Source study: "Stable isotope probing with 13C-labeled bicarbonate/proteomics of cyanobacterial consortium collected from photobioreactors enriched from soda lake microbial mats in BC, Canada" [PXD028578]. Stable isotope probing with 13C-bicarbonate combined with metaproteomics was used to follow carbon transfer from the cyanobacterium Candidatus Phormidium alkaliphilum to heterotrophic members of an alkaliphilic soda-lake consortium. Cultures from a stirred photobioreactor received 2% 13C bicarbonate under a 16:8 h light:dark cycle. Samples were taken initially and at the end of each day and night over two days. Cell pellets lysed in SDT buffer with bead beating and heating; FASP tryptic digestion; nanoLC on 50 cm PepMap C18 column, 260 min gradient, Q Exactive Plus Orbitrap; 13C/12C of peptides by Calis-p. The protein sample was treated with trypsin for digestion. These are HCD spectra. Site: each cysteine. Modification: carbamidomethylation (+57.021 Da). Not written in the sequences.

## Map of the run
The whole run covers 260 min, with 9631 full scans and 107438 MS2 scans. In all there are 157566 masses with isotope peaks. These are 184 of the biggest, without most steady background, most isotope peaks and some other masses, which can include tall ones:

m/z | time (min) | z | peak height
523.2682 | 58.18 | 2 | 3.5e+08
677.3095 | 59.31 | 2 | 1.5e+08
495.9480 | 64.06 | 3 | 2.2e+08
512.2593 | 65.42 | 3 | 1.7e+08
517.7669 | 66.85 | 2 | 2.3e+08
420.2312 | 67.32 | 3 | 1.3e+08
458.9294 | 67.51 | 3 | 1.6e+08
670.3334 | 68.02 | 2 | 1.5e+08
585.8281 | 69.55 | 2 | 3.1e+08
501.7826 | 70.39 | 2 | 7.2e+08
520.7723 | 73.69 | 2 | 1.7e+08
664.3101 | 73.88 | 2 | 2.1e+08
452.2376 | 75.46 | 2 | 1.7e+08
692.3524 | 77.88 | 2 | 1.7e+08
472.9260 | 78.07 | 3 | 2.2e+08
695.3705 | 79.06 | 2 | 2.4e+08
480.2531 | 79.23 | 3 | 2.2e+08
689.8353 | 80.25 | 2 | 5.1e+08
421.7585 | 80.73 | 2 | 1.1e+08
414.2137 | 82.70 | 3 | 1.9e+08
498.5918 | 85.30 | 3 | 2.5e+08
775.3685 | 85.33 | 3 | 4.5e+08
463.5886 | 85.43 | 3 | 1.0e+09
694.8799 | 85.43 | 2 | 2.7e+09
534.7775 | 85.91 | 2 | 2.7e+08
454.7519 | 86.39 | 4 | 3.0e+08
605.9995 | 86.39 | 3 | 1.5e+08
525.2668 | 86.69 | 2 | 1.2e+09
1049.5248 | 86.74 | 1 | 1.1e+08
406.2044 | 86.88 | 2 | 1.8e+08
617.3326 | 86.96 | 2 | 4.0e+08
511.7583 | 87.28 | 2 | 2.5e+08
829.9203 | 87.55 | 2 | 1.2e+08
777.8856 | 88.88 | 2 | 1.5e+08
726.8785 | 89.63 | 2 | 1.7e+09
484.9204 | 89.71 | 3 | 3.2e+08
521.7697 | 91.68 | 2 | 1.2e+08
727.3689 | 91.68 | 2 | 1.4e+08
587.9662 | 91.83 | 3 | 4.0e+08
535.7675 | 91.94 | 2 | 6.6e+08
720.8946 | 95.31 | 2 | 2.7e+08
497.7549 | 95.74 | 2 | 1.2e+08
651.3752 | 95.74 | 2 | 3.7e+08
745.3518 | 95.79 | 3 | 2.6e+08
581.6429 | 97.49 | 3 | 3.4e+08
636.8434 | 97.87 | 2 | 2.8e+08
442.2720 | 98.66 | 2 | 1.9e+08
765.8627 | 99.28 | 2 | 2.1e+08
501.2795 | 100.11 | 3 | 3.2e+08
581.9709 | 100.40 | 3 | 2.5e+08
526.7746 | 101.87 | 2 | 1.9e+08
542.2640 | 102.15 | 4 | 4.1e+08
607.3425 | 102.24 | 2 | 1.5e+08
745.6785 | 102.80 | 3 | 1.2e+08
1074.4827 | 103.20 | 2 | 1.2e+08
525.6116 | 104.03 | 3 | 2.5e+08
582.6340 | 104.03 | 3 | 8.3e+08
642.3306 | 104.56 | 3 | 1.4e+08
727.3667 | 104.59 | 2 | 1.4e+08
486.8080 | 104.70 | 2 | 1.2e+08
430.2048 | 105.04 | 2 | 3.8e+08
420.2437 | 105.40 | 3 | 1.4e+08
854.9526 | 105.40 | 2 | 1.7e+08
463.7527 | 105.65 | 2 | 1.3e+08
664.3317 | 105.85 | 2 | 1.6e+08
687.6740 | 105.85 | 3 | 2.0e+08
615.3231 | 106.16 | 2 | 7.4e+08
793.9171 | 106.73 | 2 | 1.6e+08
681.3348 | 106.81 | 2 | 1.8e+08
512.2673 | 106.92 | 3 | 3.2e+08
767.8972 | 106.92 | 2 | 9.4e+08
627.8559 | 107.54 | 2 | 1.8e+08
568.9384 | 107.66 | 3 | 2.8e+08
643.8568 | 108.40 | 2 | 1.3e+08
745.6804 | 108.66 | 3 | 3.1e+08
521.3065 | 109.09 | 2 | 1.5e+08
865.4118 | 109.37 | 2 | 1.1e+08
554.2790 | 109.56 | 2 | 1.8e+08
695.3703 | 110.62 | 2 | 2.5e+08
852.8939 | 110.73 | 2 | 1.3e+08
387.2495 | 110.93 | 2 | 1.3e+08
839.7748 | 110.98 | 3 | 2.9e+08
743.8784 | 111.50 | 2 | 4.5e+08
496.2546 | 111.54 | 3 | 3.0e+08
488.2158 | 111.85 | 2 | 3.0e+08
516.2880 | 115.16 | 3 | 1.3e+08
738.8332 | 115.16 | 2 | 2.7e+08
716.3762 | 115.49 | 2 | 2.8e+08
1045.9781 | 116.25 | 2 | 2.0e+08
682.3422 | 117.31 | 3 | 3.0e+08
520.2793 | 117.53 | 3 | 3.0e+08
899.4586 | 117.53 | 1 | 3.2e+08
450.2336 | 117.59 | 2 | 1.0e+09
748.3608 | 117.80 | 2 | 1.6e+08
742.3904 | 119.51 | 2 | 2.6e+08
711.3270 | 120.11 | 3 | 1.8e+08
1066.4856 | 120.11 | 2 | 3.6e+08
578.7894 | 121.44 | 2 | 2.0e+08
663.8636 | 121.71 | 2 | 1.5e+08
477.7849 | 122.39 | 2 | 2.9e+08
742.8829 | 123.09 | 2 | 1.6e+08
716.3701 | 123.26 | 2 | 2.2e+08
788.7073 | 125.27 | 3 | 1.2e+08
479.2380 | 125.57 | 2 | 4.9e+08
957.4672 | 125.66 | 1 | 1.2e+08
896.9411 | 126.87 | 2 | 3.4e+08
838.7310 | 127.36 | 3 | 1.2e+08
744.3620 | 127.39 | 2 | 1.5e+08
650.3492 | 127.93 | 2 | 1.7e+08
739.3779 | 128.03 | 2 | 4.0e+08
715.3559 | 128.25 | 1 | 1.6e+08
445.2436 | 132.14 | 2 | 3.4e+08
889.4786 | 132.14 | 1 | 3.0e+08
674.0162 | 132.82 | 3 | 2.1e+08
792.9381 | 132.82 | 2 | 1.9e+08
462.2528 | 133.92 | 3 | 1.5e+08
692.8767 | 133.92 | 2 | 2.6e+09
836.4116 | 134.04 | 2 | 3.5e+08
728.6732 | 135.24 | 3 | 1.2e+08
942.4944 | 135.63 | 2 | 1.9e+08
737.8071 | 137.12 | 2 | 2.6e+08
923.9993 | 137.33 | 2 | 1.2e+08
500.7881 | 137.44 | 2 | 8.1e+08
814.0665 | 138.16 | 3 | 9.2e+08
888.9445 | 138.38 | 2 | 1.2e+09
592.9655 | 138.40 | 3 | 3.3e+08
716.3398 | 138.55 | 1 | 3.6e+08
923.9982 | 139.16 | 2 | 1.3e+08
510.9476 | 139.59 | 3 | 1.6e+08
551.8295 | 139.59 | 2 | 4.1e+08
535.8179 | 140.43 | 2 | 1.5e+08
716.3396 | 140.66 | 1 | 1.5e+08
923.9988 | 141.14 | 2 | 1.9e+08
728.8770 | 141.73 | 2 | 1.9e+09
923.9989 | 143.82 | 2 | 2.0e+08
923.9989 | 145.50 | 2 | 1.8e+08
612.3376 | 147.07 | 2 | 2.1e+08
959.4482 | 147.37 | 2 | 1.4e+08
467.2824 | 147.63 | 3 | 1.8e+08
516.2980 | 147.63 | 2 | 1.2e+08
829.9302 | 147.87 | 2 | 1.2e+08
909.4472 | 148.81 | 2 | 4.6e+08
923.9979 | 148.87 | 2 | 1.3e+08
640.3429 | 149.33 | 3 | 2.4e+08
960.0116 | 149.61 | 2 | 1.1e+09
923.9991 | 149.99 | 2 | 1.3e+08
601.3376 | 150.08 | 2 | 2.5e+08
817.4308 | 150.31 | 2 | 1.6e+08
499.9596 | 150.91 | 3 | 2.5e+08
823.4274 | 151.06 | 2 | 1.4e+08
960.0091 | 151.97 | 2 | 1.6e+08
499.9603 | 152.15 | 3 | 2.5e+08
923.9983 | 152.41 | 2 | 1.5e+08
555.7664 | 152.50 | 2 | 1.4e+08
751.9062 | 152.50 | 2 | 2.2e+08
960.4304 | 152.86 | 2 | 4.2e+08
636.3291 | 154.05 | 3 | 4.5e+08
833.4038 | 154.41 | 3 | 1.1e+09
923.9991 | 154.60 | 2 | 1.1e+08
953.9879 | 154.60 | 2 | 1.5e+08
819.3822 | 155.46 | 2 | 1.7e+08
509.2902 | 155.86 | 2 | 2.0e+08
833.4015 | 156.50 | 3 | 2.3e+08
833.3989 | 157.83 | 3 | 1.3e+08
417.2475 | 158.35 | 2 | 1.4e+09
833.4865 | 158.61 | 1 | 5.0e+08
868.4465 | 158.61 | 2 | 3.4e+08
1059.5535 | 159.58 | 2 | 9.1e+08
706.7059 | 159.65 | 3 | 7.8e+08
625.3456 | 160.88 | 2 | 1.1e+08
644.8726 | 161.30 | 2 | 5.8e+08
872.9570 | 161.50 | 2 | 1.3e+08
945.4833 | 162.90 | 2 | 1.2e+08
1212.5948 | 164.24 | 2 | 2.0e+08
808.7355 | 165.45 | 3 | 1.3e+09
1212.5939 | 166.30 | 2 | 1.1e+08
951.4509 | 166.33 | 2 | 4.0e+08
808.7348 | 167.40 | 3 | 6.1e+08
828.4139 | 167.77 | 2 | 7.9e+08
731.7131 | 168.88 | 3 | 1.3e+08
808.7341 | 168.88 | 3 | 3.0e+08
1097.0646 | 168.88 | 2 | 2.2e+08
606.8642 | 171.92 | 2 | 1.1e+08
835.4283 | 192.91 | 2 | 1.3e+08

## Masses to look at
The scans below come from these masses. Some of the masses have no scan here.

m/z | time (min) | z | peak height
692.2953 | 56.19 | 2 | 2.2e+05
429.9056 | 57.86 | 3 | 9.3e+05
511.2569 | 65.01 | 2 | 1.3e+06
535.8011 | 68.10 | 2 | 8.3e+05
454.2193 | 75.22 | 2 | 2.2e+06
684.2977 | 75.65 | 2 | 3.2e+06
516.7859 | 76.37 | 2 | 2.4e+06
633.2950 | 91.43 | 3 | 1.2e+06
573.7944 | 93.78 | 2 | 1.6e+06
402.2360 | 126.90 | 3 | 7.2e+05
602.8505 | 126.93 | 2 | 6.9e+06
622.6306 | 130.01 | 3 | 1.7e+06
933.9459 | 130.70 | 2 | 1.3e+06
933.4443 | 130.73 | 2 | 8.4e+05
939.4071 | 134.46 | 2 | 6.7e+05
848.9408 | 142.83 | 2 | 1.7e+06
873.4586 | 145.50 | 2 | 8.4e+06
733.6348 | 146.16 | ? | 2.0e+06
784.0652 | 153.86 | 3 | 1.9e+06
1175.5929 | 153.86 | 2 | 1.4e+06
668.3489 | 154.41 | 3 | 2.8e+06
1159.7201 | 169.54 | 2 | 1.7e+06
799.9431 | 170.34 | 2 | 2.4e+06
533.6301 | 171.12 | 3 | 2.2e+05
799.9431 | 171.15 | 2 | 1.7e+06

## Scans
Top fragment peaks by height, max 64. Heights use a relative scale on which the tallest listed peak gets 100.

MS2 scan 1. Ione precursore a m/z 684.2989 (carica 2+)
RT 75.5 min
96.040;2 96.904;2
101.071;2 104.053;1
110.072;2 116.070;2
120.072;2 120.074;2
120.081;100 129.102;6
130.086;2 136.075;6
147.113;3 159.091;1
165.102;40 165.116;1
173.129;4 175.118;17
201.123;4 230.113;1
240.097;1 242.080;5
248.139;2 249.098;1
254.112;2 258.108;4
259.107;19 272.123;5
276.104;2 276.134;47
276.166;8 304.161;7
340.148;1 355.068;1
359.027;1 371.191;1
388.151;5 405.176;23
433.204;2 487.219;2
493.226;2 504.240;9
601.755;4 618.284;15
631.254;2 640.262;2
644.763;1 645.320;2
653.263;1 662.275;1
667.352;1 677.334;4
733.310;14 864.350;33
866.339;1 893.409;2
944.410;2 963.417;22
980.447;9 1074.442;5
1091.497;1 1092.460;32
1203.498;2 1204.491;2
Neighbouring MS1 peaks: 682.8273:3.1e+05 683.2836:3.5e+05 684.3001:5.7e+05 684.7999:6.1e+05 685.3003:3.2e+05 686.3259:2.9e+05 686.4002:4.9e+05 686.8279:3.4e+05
Peptide call: FQEVMDNAEER [99%]
Fragment assignments:
120.081 imm. F
276.134 b2
864.350 b7
1092.460 y9
405.176 b3
963.417 y8
259.107 b2-NH3
175.118 y1
618.284 y5
733.310 y6
504.240 b4
304.161 y2
388.151 b3-NH3
1074.442 y9-H2O
258.108 int QE
601.755 y10-H2O++
487.219 b4-NH3
1204.491 y10-NH3 isotope
433.204 y3
1203.498 y10-NH3
101.071 imm. Q
248.139 a2
240.097 int QE-H2O
104.053 imm. M
230.113 int QE-CO

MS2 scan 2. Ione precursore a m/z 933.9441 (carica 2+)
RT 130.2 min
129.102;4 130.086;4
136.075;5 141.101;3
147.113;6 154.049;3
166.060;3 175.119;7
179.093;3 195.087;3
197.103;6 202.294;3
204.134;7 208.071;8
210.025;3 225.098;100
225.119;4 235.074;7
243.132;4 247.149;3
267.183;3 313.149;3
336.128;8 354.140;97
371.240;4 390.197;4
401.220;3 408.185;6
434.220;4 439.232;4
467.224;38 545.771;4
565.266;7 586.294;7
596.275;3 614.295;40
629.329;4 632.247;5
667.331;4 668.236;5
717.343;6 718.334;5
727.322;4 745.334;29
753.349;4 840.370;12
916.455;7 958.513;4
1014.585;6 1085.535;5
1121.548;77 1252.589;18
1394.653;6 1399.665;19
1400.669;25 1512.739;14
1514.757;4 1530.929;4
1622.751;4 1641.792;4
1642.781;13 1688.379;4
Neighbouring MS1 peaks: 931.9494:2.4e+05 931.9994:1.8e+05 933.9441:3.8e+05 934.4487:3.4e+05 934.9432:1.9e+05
Peptide call: SHEIFMPALSSTMTEGK picked at isotope +1 [99%]
Fragment assignments:
225.098 b2
354.140 b3
1121.548 y11
614.295 b5
467.224 b4
745.334 b6
1400.669 y13 isotope
1399.665 y13
1252.589 y12
1512.739 y14
840.370 y8
336.128 b3-H2O
586.294 a5
204.134 y2
565.266 y5
147.113 y1
717.343 a6
197.103 a2
434.220 y4
1641.792 y15
753.349 y7
439.232 a4
129.102 y1-H2O
130.086 y1-NH3
727.322 b6-H2O
243.132 int EI
596.275 b5-H2O

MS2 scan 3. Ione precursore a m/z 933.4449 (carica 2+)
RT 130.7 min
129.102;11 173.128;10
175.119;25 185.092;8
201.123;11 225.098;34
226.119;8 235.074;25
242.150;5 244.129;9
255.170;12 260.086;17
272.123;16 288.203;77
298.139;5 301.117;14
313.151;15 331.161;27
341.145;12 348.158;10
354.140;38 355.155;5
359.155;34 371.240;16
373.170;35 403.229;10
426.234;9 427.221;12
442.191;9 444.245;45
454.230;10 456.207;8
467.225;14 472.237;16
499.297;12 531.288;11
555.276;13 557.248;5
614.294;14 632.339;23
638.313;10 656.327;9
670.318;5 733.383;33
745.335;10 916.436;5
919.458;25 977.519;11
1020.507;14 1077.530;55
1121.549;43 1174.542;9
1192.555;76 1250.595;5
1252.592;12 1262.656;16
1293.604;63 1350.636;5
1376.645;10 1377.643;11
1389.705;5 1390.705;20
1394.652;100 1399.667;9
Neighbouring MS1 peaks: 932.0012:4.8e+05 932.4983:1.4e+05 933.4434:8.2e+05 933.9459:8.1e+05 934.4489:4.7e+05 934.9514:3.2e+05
Peptide call: SHEIFMPALSSTMTEGK [90%]
Fragment assignments:
1121.549 y11
354.140 b3
225.098 b2
467.225 b4
614.294 b5
1252.592 y12
129.102 y1-H2O
745.335 b6
1399.667 y13

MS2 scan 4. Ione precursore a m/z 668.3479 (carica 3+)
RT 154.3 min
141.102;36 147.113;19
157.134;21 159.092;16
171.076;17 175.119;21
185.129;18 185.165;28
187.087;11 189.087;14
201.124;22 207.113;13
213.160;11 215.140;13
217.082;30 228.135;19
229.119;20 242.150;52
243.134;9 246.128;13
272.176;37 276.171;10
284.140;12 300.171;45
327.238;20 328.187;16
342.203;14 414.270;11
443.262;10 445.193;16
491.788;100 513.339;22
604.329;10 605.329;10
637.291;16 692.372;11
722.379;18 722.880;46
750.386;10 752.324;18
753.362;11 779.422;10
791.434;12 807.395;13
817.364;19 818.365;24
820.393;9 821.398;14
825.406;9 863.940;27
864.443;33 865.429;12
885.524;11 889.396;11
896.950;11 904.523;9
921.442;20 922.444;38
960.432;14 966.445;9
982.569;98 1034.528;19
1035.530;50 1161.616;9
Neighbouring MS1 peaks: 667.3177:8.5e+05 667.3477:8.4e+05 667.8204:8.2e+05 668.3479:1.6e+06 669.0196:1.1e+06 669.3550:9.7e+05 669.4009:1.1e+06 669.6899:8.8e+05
Peptide call: no confident match

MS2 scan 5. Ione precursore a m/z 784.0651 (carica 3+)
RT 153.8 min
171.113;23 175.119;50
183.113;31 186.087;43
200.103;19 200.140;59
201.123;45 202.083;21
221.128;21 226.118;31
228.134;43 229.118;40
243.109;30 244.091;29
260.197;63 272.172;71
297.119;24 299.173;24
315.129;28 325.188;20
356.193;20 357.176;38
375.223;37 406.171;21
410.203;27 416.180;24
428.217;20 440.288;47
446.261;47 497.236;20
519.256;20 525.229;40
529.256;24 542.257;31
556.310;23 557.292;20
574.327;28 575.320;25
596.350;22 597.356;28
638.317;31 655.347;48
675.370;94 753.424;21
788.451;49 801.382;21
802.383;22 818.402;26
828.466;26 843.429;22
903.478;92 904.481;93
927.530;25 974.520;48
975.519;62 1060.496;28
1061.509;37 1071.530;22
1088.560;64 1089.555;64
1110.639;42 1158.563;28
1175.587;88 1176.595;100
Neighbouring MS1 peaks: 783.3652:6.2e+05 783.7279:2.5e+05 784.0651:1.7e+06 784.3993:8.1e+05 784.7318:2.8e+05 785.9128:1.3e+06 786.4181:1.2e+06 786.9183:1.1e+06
Peptide call: LDQANLYGANLSNADLTQADLK picked at isotope +2 [99%]
Fragment assignments:
1176.595 y11 isotope
675.370 y6
904.481 y8 isotope
903.478 y8
1175.587 y11
1089.555 y10 isotope
1088.560 y10
260.197 y2
975.519 y9 isotope
200.140 int NL-CO
788.451 y7
655.347 b6
974.520 y9
446.261 y4
201.123 a2
228.134 int NL
186.087 int AN
525.229 b5-NH3
229.118 b2
357.176 b3
375.223 y3
638.317 b6-NH3
542.257 b5
243.109 int GAN
244.091 int DQ
315.129 int DQA
574.327 y5
1158.563 y11-NH3
1060.496 b10
410.203 b4-H2O
818.402 b7
416.180 int TQAD
299.173 int ANL
556.310 y5-H2O
1071.530 y10-NH3
802.383 b7-NH3 isotope
406.171 int YGAN
801.382 b7-NH3
202.083 int SN
356.193 int GANL
428.217 b4
557.292 y5-NH3
200.103 int QA

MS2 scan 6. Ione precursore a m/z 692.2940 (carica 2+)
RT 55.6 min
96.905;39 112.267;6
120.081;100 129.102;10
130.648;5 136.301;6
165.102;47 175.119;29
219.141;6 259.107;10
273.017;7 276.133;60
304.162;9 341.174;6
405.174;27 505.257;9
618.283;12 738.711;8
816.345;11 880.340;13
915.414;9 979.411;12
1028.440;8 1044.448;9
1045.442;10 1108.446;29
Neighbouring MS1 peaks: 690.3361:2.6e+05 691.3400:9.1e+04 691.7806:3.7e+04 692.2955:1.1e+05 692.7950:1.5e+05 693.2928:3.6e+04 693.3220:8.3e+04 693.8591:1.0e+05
Compared with scan 1, the neutral mass is about 15.99 Da heavier. The peaks in common include that scan's b2, b3, y1, y2 and y5. Shifted by that mass: that scan's b7 to 880.340, y8 to 979.411, y9 to 1108.446.
Peptide call: FQEVM[+15.9949]DNAEER [99%]
Fragment assignments:
120.081 imm. F
276.133 b2
175.119 y1
1108.446 y9
405.174 b3
880.340 b7
979.411 y8
618.283 y5
816.345 y7-CH4SO
259.107 b2-NH3
304.162 y2
1044.448 y9-CH4SO
915.414 y8-CH4SO

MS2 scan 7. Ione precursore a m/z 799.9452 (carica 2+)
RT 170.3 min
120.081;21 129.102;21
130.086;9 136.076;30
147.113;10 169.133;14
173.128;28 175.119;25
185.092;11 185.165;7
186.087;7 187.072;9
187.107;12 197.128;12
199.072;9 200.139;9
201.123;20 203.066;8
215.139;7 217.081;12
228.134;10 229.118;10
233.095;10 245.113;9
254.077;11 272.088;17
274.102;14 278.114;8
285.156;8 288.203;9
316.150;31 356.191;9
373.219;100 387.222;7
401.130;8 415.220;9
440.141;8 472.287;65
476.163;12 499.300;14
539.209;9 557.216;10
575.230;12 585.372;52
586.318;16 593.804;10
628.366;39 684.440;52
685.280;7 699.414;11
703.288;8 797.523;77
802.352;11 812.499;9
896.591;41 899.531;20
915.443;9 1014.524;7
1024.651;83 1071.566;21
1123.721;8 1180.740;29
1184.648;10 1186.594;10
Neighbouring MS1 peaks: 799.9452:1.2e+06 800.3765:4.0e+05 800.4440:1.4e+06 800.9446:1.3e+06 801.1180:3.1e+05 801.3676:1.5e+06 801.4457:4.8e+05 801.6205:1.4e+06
Peptide call: DSSEGVQVLVIVPTR [90%]
Fragment assignments:
373.219 y3
1024.651 y9
797.523 y7
472.287 y4
684.440 y6
585.372 y5
896.591 y8
1180.740 y11
175.119 y1
272.088 b3-H2O
169.133 int VP-CO
274.102 int SEG
476.163 b5
217.081 int SE
197.128 int VP
575.230 b6
802.352 b8
228.134 int VQ
557.216 b6-H2O
187.072 int EG
199.072 int SE-H2O
200.139 int VQ-CO
915.443 b9
356.191 y3-NH3
285.156 int GVQ
1123.721 y10
203.066 b2
401.130 b4-H2O
703.288 b7
685.280 b7-H2O

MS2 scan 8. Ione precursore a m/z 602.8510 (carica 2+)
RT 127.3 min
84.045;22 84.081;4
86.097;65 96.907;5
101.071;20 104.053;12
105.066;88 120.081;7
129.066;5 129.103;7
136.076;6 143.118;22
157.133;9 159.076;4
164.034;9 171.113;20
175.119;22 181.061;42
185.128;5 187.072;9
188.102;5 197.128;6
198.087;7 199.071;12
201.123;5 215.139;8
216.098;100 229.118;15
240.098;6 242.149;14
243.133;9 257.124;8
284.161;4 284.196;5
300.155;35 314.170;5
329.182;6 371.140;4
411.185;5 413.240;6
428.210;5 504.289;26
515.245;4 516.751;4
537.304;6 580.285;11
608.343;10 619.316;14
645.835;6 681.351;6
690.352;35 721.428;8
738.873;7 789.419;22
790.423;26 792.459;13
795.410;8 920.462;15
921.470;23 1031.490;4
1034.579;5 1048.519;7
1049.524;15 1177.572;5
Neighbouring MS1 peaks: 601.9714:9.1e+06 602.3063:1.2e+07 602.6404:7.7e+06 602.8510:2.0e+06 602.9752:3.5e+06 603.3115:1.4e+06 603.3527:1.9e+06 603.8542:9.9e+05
Peptide call: AVLEAIAYQVK [99%]
Fragment assignments:
86.097 imm. L/I
84.045 imm. E-H2O
143.118 a2
101.071 imm. Q
171.113 b2
792.459 y7
608.343 y5
721.428 y6
129.103 y1-H2O
413.240 b4
136.076 imm. Y
537.304 y4
284.196 b3
1034.579 y9
84.081 imm. K-NH3

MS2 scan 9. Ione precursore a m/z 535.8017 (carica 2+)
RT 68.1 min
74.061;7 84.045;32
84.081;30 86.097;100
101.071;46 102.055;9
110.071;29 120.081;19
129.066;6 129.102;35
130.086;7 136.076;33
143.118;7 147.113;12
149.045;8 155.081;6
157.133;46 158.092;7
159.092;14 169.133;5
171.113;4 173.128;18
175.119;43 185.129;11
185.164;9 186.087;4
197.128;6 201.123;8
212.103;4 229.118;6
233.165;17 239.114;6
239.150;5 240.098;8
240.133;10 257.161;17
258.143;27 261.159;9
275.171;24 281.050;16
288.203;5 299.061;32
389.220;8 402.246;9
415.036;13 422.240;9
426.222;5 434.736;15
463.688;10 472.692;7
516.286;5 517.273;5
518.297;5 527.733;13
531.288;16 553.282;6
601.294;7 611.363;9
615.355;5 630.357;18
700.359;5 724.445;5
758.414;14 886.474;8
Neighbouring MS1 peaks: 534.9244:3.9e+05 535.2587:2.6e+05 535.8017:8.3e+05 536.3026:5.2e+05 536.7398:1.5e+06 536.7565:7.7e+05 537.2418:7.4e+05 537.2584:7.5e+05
Peptide call: AIQQVENIR [99%]
Fragment assignments:
86.097 imm. L/I
101.071 imm. Q
157.133 a2
175.119 y1
84.045 imm. E-H2O
630.357 y5
531.288 y4
434.736 y7-H2O++
758.414 y6
185.129 b2
102.055 imm. E
402.246 y3
886.474 y7
158.092 y1-NH3
288.203 y2

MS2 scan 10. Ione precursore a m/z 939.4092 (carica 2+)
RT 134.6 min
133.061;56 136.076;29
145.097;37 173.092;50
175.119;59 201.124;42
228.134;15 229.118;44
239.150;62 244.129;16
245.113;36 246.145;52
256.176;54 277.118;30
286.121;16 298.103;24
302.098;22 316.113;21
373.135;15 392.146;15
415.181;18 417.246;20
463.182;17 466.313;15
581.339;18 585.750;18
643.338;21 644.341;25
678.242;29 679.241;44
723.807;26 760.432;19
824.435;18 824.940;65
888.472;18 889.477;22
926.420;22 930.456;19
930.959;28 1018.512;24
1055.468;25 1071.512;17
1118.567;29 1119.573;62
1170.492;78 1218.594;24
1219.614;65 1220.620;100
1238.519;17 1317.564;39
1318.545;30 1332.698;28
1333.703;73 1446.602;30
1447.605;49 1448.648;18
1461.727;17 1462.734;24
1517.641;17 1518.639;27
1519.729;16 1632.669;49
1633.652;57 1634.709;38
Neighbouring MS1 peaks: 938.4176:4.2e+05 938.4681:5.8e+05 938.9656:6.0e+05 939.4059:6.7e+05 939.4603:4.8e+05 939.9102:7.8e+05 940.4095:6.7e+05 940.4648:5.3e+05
Peptide call: VRPIDDDDEDFEADLN [99%]
Fragment assignments:
1170.492 b10
239.150 b2-NH3
133.061 y1
256.176 b2
246.145 y2
1447.605 b12 isotope
1632.669 b14
229.118 y2-NH3
1317.564 b11
1446.602 b12
1518.639 b13 isotope
723.807 b12++
1055.468 b9
298.103 int EAD-H2O
926.420 b8
316.113 int EAD
585.750 b10++
581.339 b5
415.181 y4-NH3
463.182 int DFEA
1517.641 b13
392.146 int EDF
228.134 y2-H2O
466.313 b4

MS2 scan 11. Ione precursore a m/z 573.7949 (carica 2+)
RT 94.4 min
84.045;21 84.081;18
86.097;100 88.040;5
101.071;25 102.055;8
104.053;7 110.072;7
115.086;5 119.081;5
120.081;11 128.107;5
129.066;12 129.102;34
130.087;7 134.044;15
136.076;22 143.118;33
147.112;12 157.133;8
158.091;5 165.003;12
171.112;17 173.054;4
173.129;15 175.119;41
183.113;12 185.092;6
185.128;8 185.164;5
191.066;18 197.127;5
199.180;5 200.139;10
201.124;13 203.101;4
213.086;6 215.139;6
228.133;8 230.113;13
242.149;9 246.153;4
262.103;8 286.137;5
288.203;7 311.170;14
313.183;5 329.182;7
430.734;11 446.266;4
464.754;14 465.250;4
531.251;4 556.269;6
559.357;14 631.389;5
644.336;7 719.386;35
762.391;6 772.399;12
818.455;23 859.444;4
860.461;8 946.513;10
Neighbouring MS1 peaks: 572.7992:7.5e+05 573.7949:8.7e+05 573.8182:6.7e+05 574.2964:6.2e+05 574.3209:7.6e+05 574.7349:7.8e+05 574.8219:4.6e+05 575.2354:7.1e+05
Peptide call: MKEAALQIAGD [85%]; alternatively none of these [15%]
Fragment assignments:
86.097 imm. L/I
101.071 imm. Q
84.045 imm. E-H2O
191.066 y2
84.081 imm. K-NH3
134.044 y1
311.170 int KEA-H2O
772.399 b7
242.149 int IAG
262.103 y3
102.055 imm. E
644.336 b6
329.182 int KEA
104.053 imm. M
88.040 imm. D
313.183 int ALQ
173.054 y2-H2O
531.251 b5

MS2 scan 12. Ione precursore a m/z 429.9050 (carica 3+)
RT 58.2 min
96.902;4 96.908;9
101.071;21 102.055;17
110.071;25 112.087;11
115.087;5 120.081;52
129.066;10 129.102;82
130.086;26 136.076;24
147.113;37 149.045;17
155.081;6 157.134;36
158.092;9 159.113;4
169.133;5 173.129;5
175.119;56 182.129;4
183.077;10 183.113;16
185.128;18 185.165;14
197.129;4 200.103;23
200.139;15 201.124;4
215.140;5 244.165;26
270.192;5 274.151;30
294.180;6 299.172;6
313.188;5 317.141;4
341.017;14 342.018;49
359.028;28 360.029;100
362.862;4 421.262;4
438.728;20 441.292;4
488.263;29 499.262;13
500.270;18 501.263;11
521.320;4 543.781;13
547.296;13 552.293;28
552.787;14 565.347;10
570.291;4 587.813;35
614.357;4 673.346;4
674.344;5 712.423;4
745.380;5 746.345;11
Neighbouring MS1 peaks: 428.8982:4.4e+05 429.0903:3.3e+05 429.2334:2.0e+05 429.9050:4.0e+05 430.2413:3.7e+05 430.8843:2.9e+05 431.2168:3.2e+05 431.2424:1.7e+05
Peptide call: IAQVLTDSRER [99%]
Fragment assignments:
175.119 y1
157.134 a2
587.813 y10++
274.151 y4++
488.263 y8++
552.293 y9++
101.071 imm. Q
438.728 y7++
185.128 b2
102.055 imm. E
547.296 y4
543.781 y9-NH3++
112.087 imm. R-NH3
746.345 y6-NH3
158.092 y1-NH3
299.172 int AQV
313.188 b3

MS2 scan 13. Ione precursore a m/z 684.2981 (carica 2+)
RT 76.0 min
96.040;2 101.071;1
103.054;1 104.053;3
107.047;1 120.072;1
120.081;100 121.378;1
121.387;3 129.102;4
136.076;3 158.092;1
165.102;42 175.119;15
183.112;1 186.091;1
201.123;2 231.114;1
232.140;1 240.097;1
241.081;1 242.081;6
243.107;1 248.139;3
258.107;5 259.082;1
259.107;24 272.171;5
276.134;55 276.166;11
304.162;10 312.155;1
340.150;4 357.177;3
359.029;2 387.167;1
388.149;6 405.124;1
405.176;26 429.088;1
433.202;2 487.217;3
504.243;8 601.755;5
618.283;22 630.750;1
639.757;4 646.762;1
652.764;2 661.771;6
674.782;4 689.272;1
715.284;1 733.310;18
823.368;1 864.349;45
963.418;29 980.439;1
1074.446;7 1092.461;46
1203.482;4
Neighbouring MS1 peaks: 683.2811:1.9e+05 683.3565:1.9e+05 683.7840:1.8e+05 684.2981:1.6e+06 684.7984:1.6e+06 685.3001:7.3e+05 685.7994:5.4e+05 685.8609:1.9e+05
The same precursor as scan 1. The peaks in common include that scan's b7, y1, y2, y3, y5, y6, y8 and y9.
Peptide call: FQEVMDNAEER [99%]
Fragment assignments:
120.081 imm. F
276.134 b2
1092.461 y9
864.349 b7
963.418 y8
405.176 b3
259.107 b2-NH3
618.283 y5
733.310 y6
175.119 y1
304.162 y2
504.243 b4
1074.446 y9-H2O
388.149 b3-NH3
258.107 int QE
601.755 y10-H2O++
1203.482 y10-NH3
357.177 int QEV
248.139 a2
104.053 imm. M
487.217 b4-NH3
433.202 y3
240.097 int QE-H2O
158.092 y1-NH3
231.114 int VM
101.071 imm. Q
387.167 b3-H2O

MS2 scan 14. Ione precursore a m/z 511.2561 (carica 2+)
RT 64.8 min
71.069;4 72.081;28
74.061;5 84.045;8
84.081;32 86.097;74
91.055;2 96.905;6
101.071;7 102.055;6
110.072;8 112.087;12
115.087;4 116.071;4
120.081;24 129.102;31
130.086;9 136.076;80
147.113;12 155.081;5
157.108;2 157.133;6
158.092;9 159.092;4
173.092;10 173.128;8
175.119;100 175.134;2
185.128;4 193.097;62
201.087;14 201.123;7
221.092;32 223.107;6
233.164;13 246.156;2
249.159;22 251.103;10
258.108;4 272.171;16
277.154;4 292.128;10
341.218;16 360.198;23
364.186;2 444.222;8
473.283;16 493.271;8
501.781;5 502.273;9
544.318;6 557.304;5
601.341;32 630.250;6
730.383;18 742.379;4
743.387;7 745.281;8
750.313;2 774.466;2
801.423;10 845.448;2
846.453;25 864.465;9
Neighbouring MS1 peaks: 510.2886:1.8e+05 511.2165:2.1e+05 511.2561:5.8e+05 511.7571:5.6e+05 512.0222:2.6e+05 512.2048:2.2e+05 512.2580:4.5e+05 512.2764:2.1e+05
Peptide call: GYAEGALGAGR [98%]
Fragment assignments:
175.119 y1
136.076 imm. Y
86.097 imm. L/I
193.097 a2
601.341 y7
221.092 b2
360.198 y4
730.383 y8
473.283 y5
201.087 int AE
112.087 imm. R-NH3
173.092 int AE-CO
292.128 b3
801.423 y9
158.092 y1-NH3
84.045 imm. E-H2O
102.055 imm. E
544.318 y6
157.133 int AL-CO
258.108 int AEG
185.128 int AL
157.108 y1-H2O

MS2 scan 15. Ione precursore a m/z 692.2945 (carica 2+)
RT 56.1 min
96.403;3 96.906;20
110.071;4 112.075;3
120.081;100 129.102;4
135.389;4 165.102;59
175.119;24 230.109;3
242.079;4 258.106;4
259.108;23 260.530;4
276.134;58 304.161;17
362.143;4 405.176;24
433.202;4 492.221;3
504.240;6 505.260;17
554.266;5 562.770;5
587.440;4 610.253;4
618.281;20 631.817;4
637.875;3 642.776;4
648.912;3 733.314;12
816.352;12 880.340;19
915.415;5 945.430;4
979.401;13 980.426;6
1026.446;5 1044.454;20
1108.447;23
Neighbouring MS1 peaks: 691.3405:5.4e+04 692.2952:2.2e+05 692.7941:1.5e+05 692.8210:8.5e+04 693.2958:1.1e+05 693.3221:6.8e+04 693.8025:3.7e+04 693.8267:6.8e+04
The same precursor as scan 6. Recurring here: that scan's b2, b3, b7, y1, y2, y5, y8 and y9.
Peptide call: FQEVM[+15.9949]DNAEER [99%]
Fragment assignments:
120.081 imm. F
276.134 b2
405.176 b3
175.119 y1
259.108 b2-NH3
1108.447 y9
618.281 y5
1044.454 y9-CH4SO
880.340 b7
304.161 y2
979.401 y8
816.352 b7-CH4SO
733.314 y6
504.240 b4
915.415 y8-CH4SO
610.253 y10-NH3++
258.106 int QE
433.202 y3

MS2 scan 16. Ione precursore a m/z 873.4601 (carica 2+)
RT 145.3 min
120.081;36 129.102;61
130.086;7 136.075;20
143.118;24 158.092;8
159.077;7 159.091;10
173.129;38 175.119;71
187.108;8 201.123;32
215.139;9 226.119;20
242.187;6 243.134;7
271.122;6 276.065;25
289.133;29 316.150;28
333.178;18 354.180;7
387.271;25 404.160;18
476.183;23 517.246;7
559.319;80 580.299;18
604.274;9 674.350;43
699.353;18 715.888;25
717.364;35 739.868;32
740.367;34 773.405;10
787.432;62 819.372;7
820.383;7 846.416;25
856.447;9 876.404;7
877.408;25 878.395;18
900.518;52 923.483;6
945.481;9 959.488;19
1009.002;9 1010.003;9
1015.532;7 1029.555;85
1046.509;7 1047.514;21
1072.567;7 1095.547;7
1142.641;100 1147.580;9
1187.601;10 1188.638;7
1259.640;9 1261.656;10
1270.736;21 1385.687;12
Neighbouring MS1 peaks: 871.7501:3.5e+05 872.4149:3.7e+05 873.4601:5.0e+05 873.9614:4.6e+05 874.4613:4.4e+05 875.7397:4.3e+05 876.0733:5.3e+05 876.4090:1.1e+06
Peptide call: SLDCKLEILDGDIVR [99%]
Fragment assignments:
1142.641 y10
1029.555 y9
559.319 y5
175.119 y1
787.432 y7
900.518 y8
674.350 y6
173.129 a2
717.364 b6
201.123 b2
289.133 int CK
316.150 b3
276.065 int DC
715.888 y12++
387.271 y3
476.183 b4
1270.736 y11
959.488 b8
404.160 int DCK
699.353 b6-H2O
773.405 y13++
1187.601 b10
215.139 int LE-CO
604.274 b5
158.092 y1-NH3
517.246 int LDCK
1072.567 b9
243.134 int LE
242.187 int KL

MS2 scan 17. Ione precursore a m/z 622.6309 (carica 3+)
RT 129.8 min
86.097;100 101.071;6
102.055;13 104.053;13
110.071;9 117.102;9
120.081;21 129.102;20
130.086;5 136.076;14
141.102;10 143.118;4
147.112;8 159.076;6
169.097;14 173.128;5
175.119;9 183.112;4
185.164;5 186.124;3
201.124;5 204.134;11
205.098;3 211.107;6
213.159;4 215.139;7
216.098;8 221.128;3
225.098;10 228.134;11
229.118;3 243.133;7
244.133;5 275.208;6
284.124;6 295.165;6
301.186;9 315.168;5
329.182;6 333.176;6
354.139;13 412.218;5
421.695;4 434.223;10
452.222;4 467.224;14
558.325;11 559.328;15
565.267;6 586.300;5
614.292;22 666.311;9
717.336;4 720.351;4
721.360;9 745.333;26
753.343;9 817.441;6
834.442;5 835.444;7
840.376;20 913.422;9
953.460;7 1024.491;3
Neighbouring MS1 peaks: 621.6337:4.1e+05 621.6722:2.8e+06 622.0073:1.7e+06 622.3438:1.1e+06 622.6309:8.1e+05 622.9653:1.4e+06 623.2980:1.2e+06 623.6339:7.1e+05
Same neutral mass as scan 3, at another charge. Shared peaks include scan 3's b2, b3, b4, b5 and b6.
Peptide call: SHEIFMPALSSTMTEGK [99%]
Fragment assignments:
86.097 imm. L/I
745.333 b6
614.292 b5
120.081 imm. F
840.376 y8
129.102 y1-H2O
169.097 int PA
467.224 b4
354.139 b3
104.053 imm. M
102.055 imm. E
204.134 y2
434.223 y4
225.098 b2
141.102 int PA-CO
753.343 y7
913.422 b8
666.311 y6
110.071 imm. H
147.112 y1
243.133 int EI
215.139 int EI-CO
953.460 y9
565.267 y5
333.176 y3
201.124 int LS
315.168 y3-H2O
130.086 y1-NH3
173.128 int LS-CO
586.300 a5
717.336 a6
183.112 int LS-H2O
421.695 b7++
186.124 y2-H2O
1024.491 y10

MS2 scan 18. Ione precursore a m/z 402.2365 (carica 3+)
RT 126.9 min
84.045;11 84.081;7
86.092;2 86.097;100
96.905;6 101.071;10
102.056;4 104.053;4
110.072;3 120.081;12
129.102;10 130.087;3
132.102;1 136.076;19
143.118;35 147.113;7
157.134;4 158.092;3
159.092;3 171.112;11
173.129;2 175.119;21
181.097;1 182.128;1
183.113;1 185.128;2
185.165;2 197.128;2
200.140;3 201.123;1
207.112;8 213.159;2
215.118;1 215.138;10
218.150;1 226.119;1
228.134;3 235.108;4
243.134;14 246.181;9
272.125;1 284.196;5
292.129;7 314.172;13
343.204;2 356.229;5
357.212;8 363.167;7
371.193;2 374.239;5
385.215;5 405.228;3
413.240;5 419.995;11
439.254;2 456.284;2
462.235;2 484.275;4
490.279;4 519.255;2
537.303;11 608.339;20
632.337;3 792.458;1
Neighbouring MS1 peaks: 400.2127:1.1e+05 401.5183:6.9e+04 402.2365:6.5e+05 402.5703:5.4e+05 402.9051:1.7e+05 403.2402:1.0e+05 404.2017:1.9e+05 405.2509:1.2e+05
The same neutral mass as scan 8, at another charge and at about the same time. Shared peaks include that scan's b2, b3, b4, y4, y5 and y7.
Peptide call: AVLEAIAYQVK [99%]
Fragment assignments:
86.097 imm. L/I
143.118 a2
608.339 y5
136.076 imm. Y
243.134 int LE
314.172 int LEA
171.112 b2
537.303 y4
84.045 imm. E-H2O
129.102 y1-H2O
101.071 imm. Q
215.138 int LE-CO
246.181 y2
357.212 y3-NH3
207.112 int AY-CO
363.167 int AYQ
147.113 y1
292.129 int YQ
84.081 imm. K-NH3
356.229 y3-H2O
284.196 b3
413.240 b4
374.239 y3
157.134 int AI-CO
235.108 int AY
484.275 b5
102.056 imm. E
130.087 y1-NH3
228.134 int QV
200.140 int QV-CO
462.235 int AYQV
185.128 int AI
185.165 int VL-CO
456.284 a5
213.159 int VL
792.458 y7

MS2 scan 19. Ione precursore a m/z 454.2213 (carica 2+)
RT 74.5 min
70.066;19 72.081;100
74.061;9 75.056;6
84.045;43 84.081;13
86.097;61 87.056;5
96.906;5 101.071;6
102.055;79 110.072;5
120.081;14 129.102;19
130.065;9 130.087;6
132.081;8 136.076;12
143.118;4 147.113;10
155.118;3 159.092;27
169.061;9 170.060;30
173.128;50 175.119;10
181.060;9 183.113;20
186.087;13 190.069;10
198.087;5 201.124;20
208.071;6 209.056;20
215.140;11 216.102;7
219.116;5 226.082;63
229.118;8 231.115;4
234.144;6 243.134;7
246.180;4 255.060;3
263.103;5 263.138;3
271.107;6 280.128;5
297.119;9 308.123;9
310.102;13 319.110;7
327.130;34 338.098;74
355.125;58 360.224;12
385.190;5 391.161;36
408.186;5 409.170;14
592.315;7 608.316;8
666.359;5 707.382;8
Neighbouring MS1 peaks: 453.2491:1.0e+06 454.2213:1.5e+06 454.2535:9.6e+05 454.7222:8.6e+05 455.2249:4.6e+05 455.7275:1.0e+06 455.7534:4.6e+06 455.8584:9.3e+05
Peptide call: WETMNVK [95%]
Fragment assignments:
72.081 imm. V
102.055 imm. E
84.045 imm. E-H2O
159.092 imm. W
129.102 y1-H2O
84.081 imm. K-NH3
360.224 y3
147.113 y1
74.061 imm. T
592.315 y5
130.087 y1-NH3
87.056 imm. N
246.180 y2

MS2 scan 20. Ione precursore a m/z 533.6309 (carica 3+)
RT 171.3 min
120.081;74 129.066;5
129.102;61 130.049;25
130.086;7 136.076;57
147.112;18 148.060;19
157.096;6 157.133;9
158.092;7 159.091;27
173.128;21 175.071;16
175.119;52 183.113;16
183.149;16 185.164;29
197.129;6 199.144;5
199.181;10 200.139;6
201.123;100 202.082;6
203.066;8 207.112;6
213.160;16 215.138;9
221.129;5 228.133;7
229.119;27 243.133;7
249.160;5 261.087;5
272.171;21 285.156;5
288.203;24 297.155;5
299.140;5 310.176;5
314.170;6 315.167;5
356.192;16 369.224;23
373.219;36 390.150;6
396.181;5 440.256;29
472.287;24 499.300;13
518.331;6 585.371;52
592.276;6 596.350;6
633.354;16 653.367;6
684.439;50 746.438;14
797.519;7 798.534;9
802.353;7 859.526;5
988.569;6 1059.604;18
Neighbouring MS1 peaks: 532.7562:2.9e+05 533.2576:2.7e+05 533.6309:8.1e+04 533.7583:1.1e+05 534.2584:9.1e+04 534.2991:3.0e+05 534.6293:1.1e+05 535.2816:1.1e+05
Same neutral mass as scan 7, at another charge. Shared peaks include scan 7's b2, b8, y1, y3, y4, y5, y6 and y7.
Peptide call: DSSEGVQVLVIVPTR [99%]
Fragment assignments:
585.371 y5
175.119 y1
684.439 y6
373.219 y3
472.287 y4
175.071 a2
356.192 y3-NH3
203.066 b2
158.092 y1-NH3
228.133 y4-NH3++
802.353 b8
797.519 y7
285.156 int GVQ

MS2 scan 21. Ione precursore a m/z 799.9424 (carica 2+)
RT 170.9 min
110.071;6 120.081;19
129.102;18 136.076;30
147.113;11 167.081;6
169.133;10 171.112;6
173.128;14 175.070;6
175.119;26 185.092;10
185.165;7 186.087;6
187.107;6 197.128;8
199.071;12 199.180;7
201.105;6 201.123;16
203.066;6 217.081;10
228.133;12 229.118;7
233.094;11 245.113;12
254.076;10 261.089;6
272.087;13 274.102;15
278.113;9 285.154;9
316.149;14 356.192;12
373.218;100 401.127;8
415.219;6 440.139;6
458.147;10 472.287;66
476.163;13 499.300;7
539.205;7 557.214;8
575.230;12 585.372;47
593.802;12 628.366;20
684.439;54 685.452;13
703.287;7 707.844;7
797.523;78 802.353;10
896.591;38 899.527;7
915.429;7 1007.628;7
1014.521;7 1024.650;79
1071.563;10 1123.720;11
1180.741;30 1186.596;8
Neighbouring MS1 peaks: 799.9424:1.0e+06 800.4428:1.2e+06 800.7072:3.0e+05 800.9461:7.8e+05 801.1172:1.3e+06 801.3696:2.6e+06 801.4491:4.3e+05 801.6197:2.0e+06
Same neutral mass as scan 20, at another charge and at about the same time. Shared peaks include scan 20's b2, b8, y1, y3, y4, y5, y6 and y7.
Peptide call: DSSEGVQVLVIVPTR [99%]
Fragment assignments:
373.218 y3
1024.650 y9
797.523 y7
472.287 y4
684.439 y6
585.372 y5
896.591 y8
1180.741 y11
175.119 y1
274.102 int SEG
476.163 b5
272.087 b3-H2O
356.192 y3-NH3
575.230 b6
228.133 int VQ
199.071 int SE-H2O
1123.720 y10
802.353 b8
169.133 int VP-CO
217.081 int SE
458.147 b5-H2O
285.154 int GVQ
557.214 b6-H2O
197.128 int VP
401.127 b4-H2O
1007.628 y9-NH3
703.287 b7
203.066 b2
175.070 a2

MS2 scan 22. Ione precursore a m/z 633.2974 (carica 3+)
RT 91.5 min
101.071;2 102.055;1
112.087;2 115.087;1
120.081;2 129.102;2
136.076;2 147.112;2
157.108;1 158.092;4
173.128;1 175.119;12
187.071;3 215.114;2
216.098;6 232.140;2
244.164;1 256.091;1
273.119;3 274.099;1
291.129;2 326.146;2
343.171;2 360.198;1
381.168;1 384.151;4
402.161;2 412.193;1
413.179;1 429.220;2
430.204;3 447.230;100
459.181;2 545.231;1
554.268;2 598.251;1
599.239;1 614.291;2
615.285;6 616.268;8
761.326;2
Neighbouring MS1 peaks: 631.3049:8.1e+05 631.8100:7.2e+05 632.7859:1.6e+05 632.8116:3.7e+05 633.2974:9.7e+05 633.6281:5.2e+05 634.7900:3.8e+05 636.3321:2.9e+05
Peptide call: SHEIFM[+15.9949]PALSSTM[+15.9949]TEGK [90%]
Fragment assignments:
129.102 y1-H2O
761.326 b6
120.081 imm. F
147.112 y1
614.291 b5
291.129 y5++
326.146 a3
381.168 b6++
102.055 imm. E

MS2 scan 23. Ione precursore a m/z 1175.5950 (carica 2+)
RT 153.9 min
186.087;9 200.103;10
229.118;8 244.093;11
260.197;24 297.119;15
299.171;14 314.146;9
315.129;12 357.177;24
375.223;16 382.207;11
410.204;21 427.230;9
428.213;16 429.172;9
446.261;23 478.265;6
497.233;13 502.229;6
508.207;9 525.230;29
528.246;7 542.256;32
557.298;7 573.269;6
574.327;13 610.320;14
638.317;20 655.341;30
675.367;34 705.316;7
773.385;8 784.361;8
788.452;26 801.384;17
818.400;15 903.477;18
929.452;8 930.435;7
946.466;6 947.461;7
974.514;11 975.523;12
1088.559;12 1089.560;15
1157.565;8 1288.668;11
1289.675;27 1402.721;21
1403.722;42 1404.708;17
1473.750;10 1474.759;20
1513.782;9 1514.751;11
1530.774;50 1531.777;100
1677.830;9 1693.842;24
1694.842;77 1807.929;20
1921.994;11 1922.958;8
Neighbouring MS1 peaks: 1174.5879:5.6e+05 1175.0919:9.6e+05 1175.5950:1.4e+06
Peptide call: LDQANLYGANLSNADLTQADLK picked at isotope +2 [99%]
Fragment assignments:
1531.777 y15 isotope
1694.842 y16 isotope
1530.774 y15
1403.722 y13 isotope
675.367 y6
542.256 b5
655.341 b6
525.230 b5-NH3
1289.675 y12 isotope
788.452 y7
1693.842 y16
260.197 y2
357.177 b3
446.261 y4
410.204 b4-H2O
1402.721 y13
638.317 b6-NH3
1474.759 y14 isotope
903.477 y8
801.384 b7-NH3
375.223 y3
428.213 b4
1089.560 y10 isotope
818.400 b7
299.171 int ANL
975.523 y9 isotope
1088.559 y10
315.129 int DQA
974.514 y9
1288.668 y12
244.093 int DQ
200.103 int QA
1473.750 y14
186.087 int AN
314.146 int QAN
427.230 int QANL
429.172 int DQAN
229.118 b2
557.298 y5-NH3
946.466 b9

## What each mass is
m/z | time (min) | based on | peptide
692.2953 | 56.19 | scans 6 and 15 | FQEVM[+15.9949]DNAEER
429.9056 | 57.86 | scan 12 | IAQVLTDSRER
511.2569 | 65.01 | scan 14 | GYAEGALGAGR
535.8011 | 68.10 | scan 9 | AIQQVENIR
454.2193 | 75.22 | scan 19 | WETMNVK
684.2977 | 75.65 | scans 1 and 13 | FQEVMDNAEER
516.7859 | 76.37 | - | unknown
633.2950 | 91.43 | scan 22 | SHEIFM[+15.9949]PALSSTM[+15.9949]TEGK
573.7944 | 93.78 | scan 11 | MKEAALQIAGD
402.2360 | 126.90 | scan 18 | AVLEAIAYQVK
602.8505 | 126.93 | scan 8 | AVLEAIAYQVK
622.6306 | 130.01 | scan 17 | SHEIFMPALSSTMTEGK
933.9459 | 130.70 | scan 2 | SHEIFMPALSSTMTEGK picked at isotope +1
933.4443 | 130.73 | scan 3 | SHEIFMPALSSTMTEGK
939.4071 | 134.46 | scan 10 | VRPIDDDDEDFEADLN
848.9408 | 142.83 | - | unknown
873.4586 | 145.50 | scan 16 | SLDCKLEILDGDIVR
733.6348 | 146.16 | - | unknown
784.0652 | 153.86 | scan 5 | LDQANLYGANLSNADLTQADLK picked at isotope +2
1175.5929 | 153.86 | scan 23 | LDQANLYGANLSNADLTQADLK picked at isotope +2
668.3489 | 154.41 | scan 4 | unknown
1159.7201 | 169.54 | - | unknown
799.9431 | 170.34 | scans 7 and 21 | DSSEGVQVLVIVPTR
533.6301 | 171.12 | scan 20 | DSSEGVQVLVIVPTR
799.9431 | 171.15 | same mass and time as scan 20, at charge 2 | DSSEGVQVLVIVPTR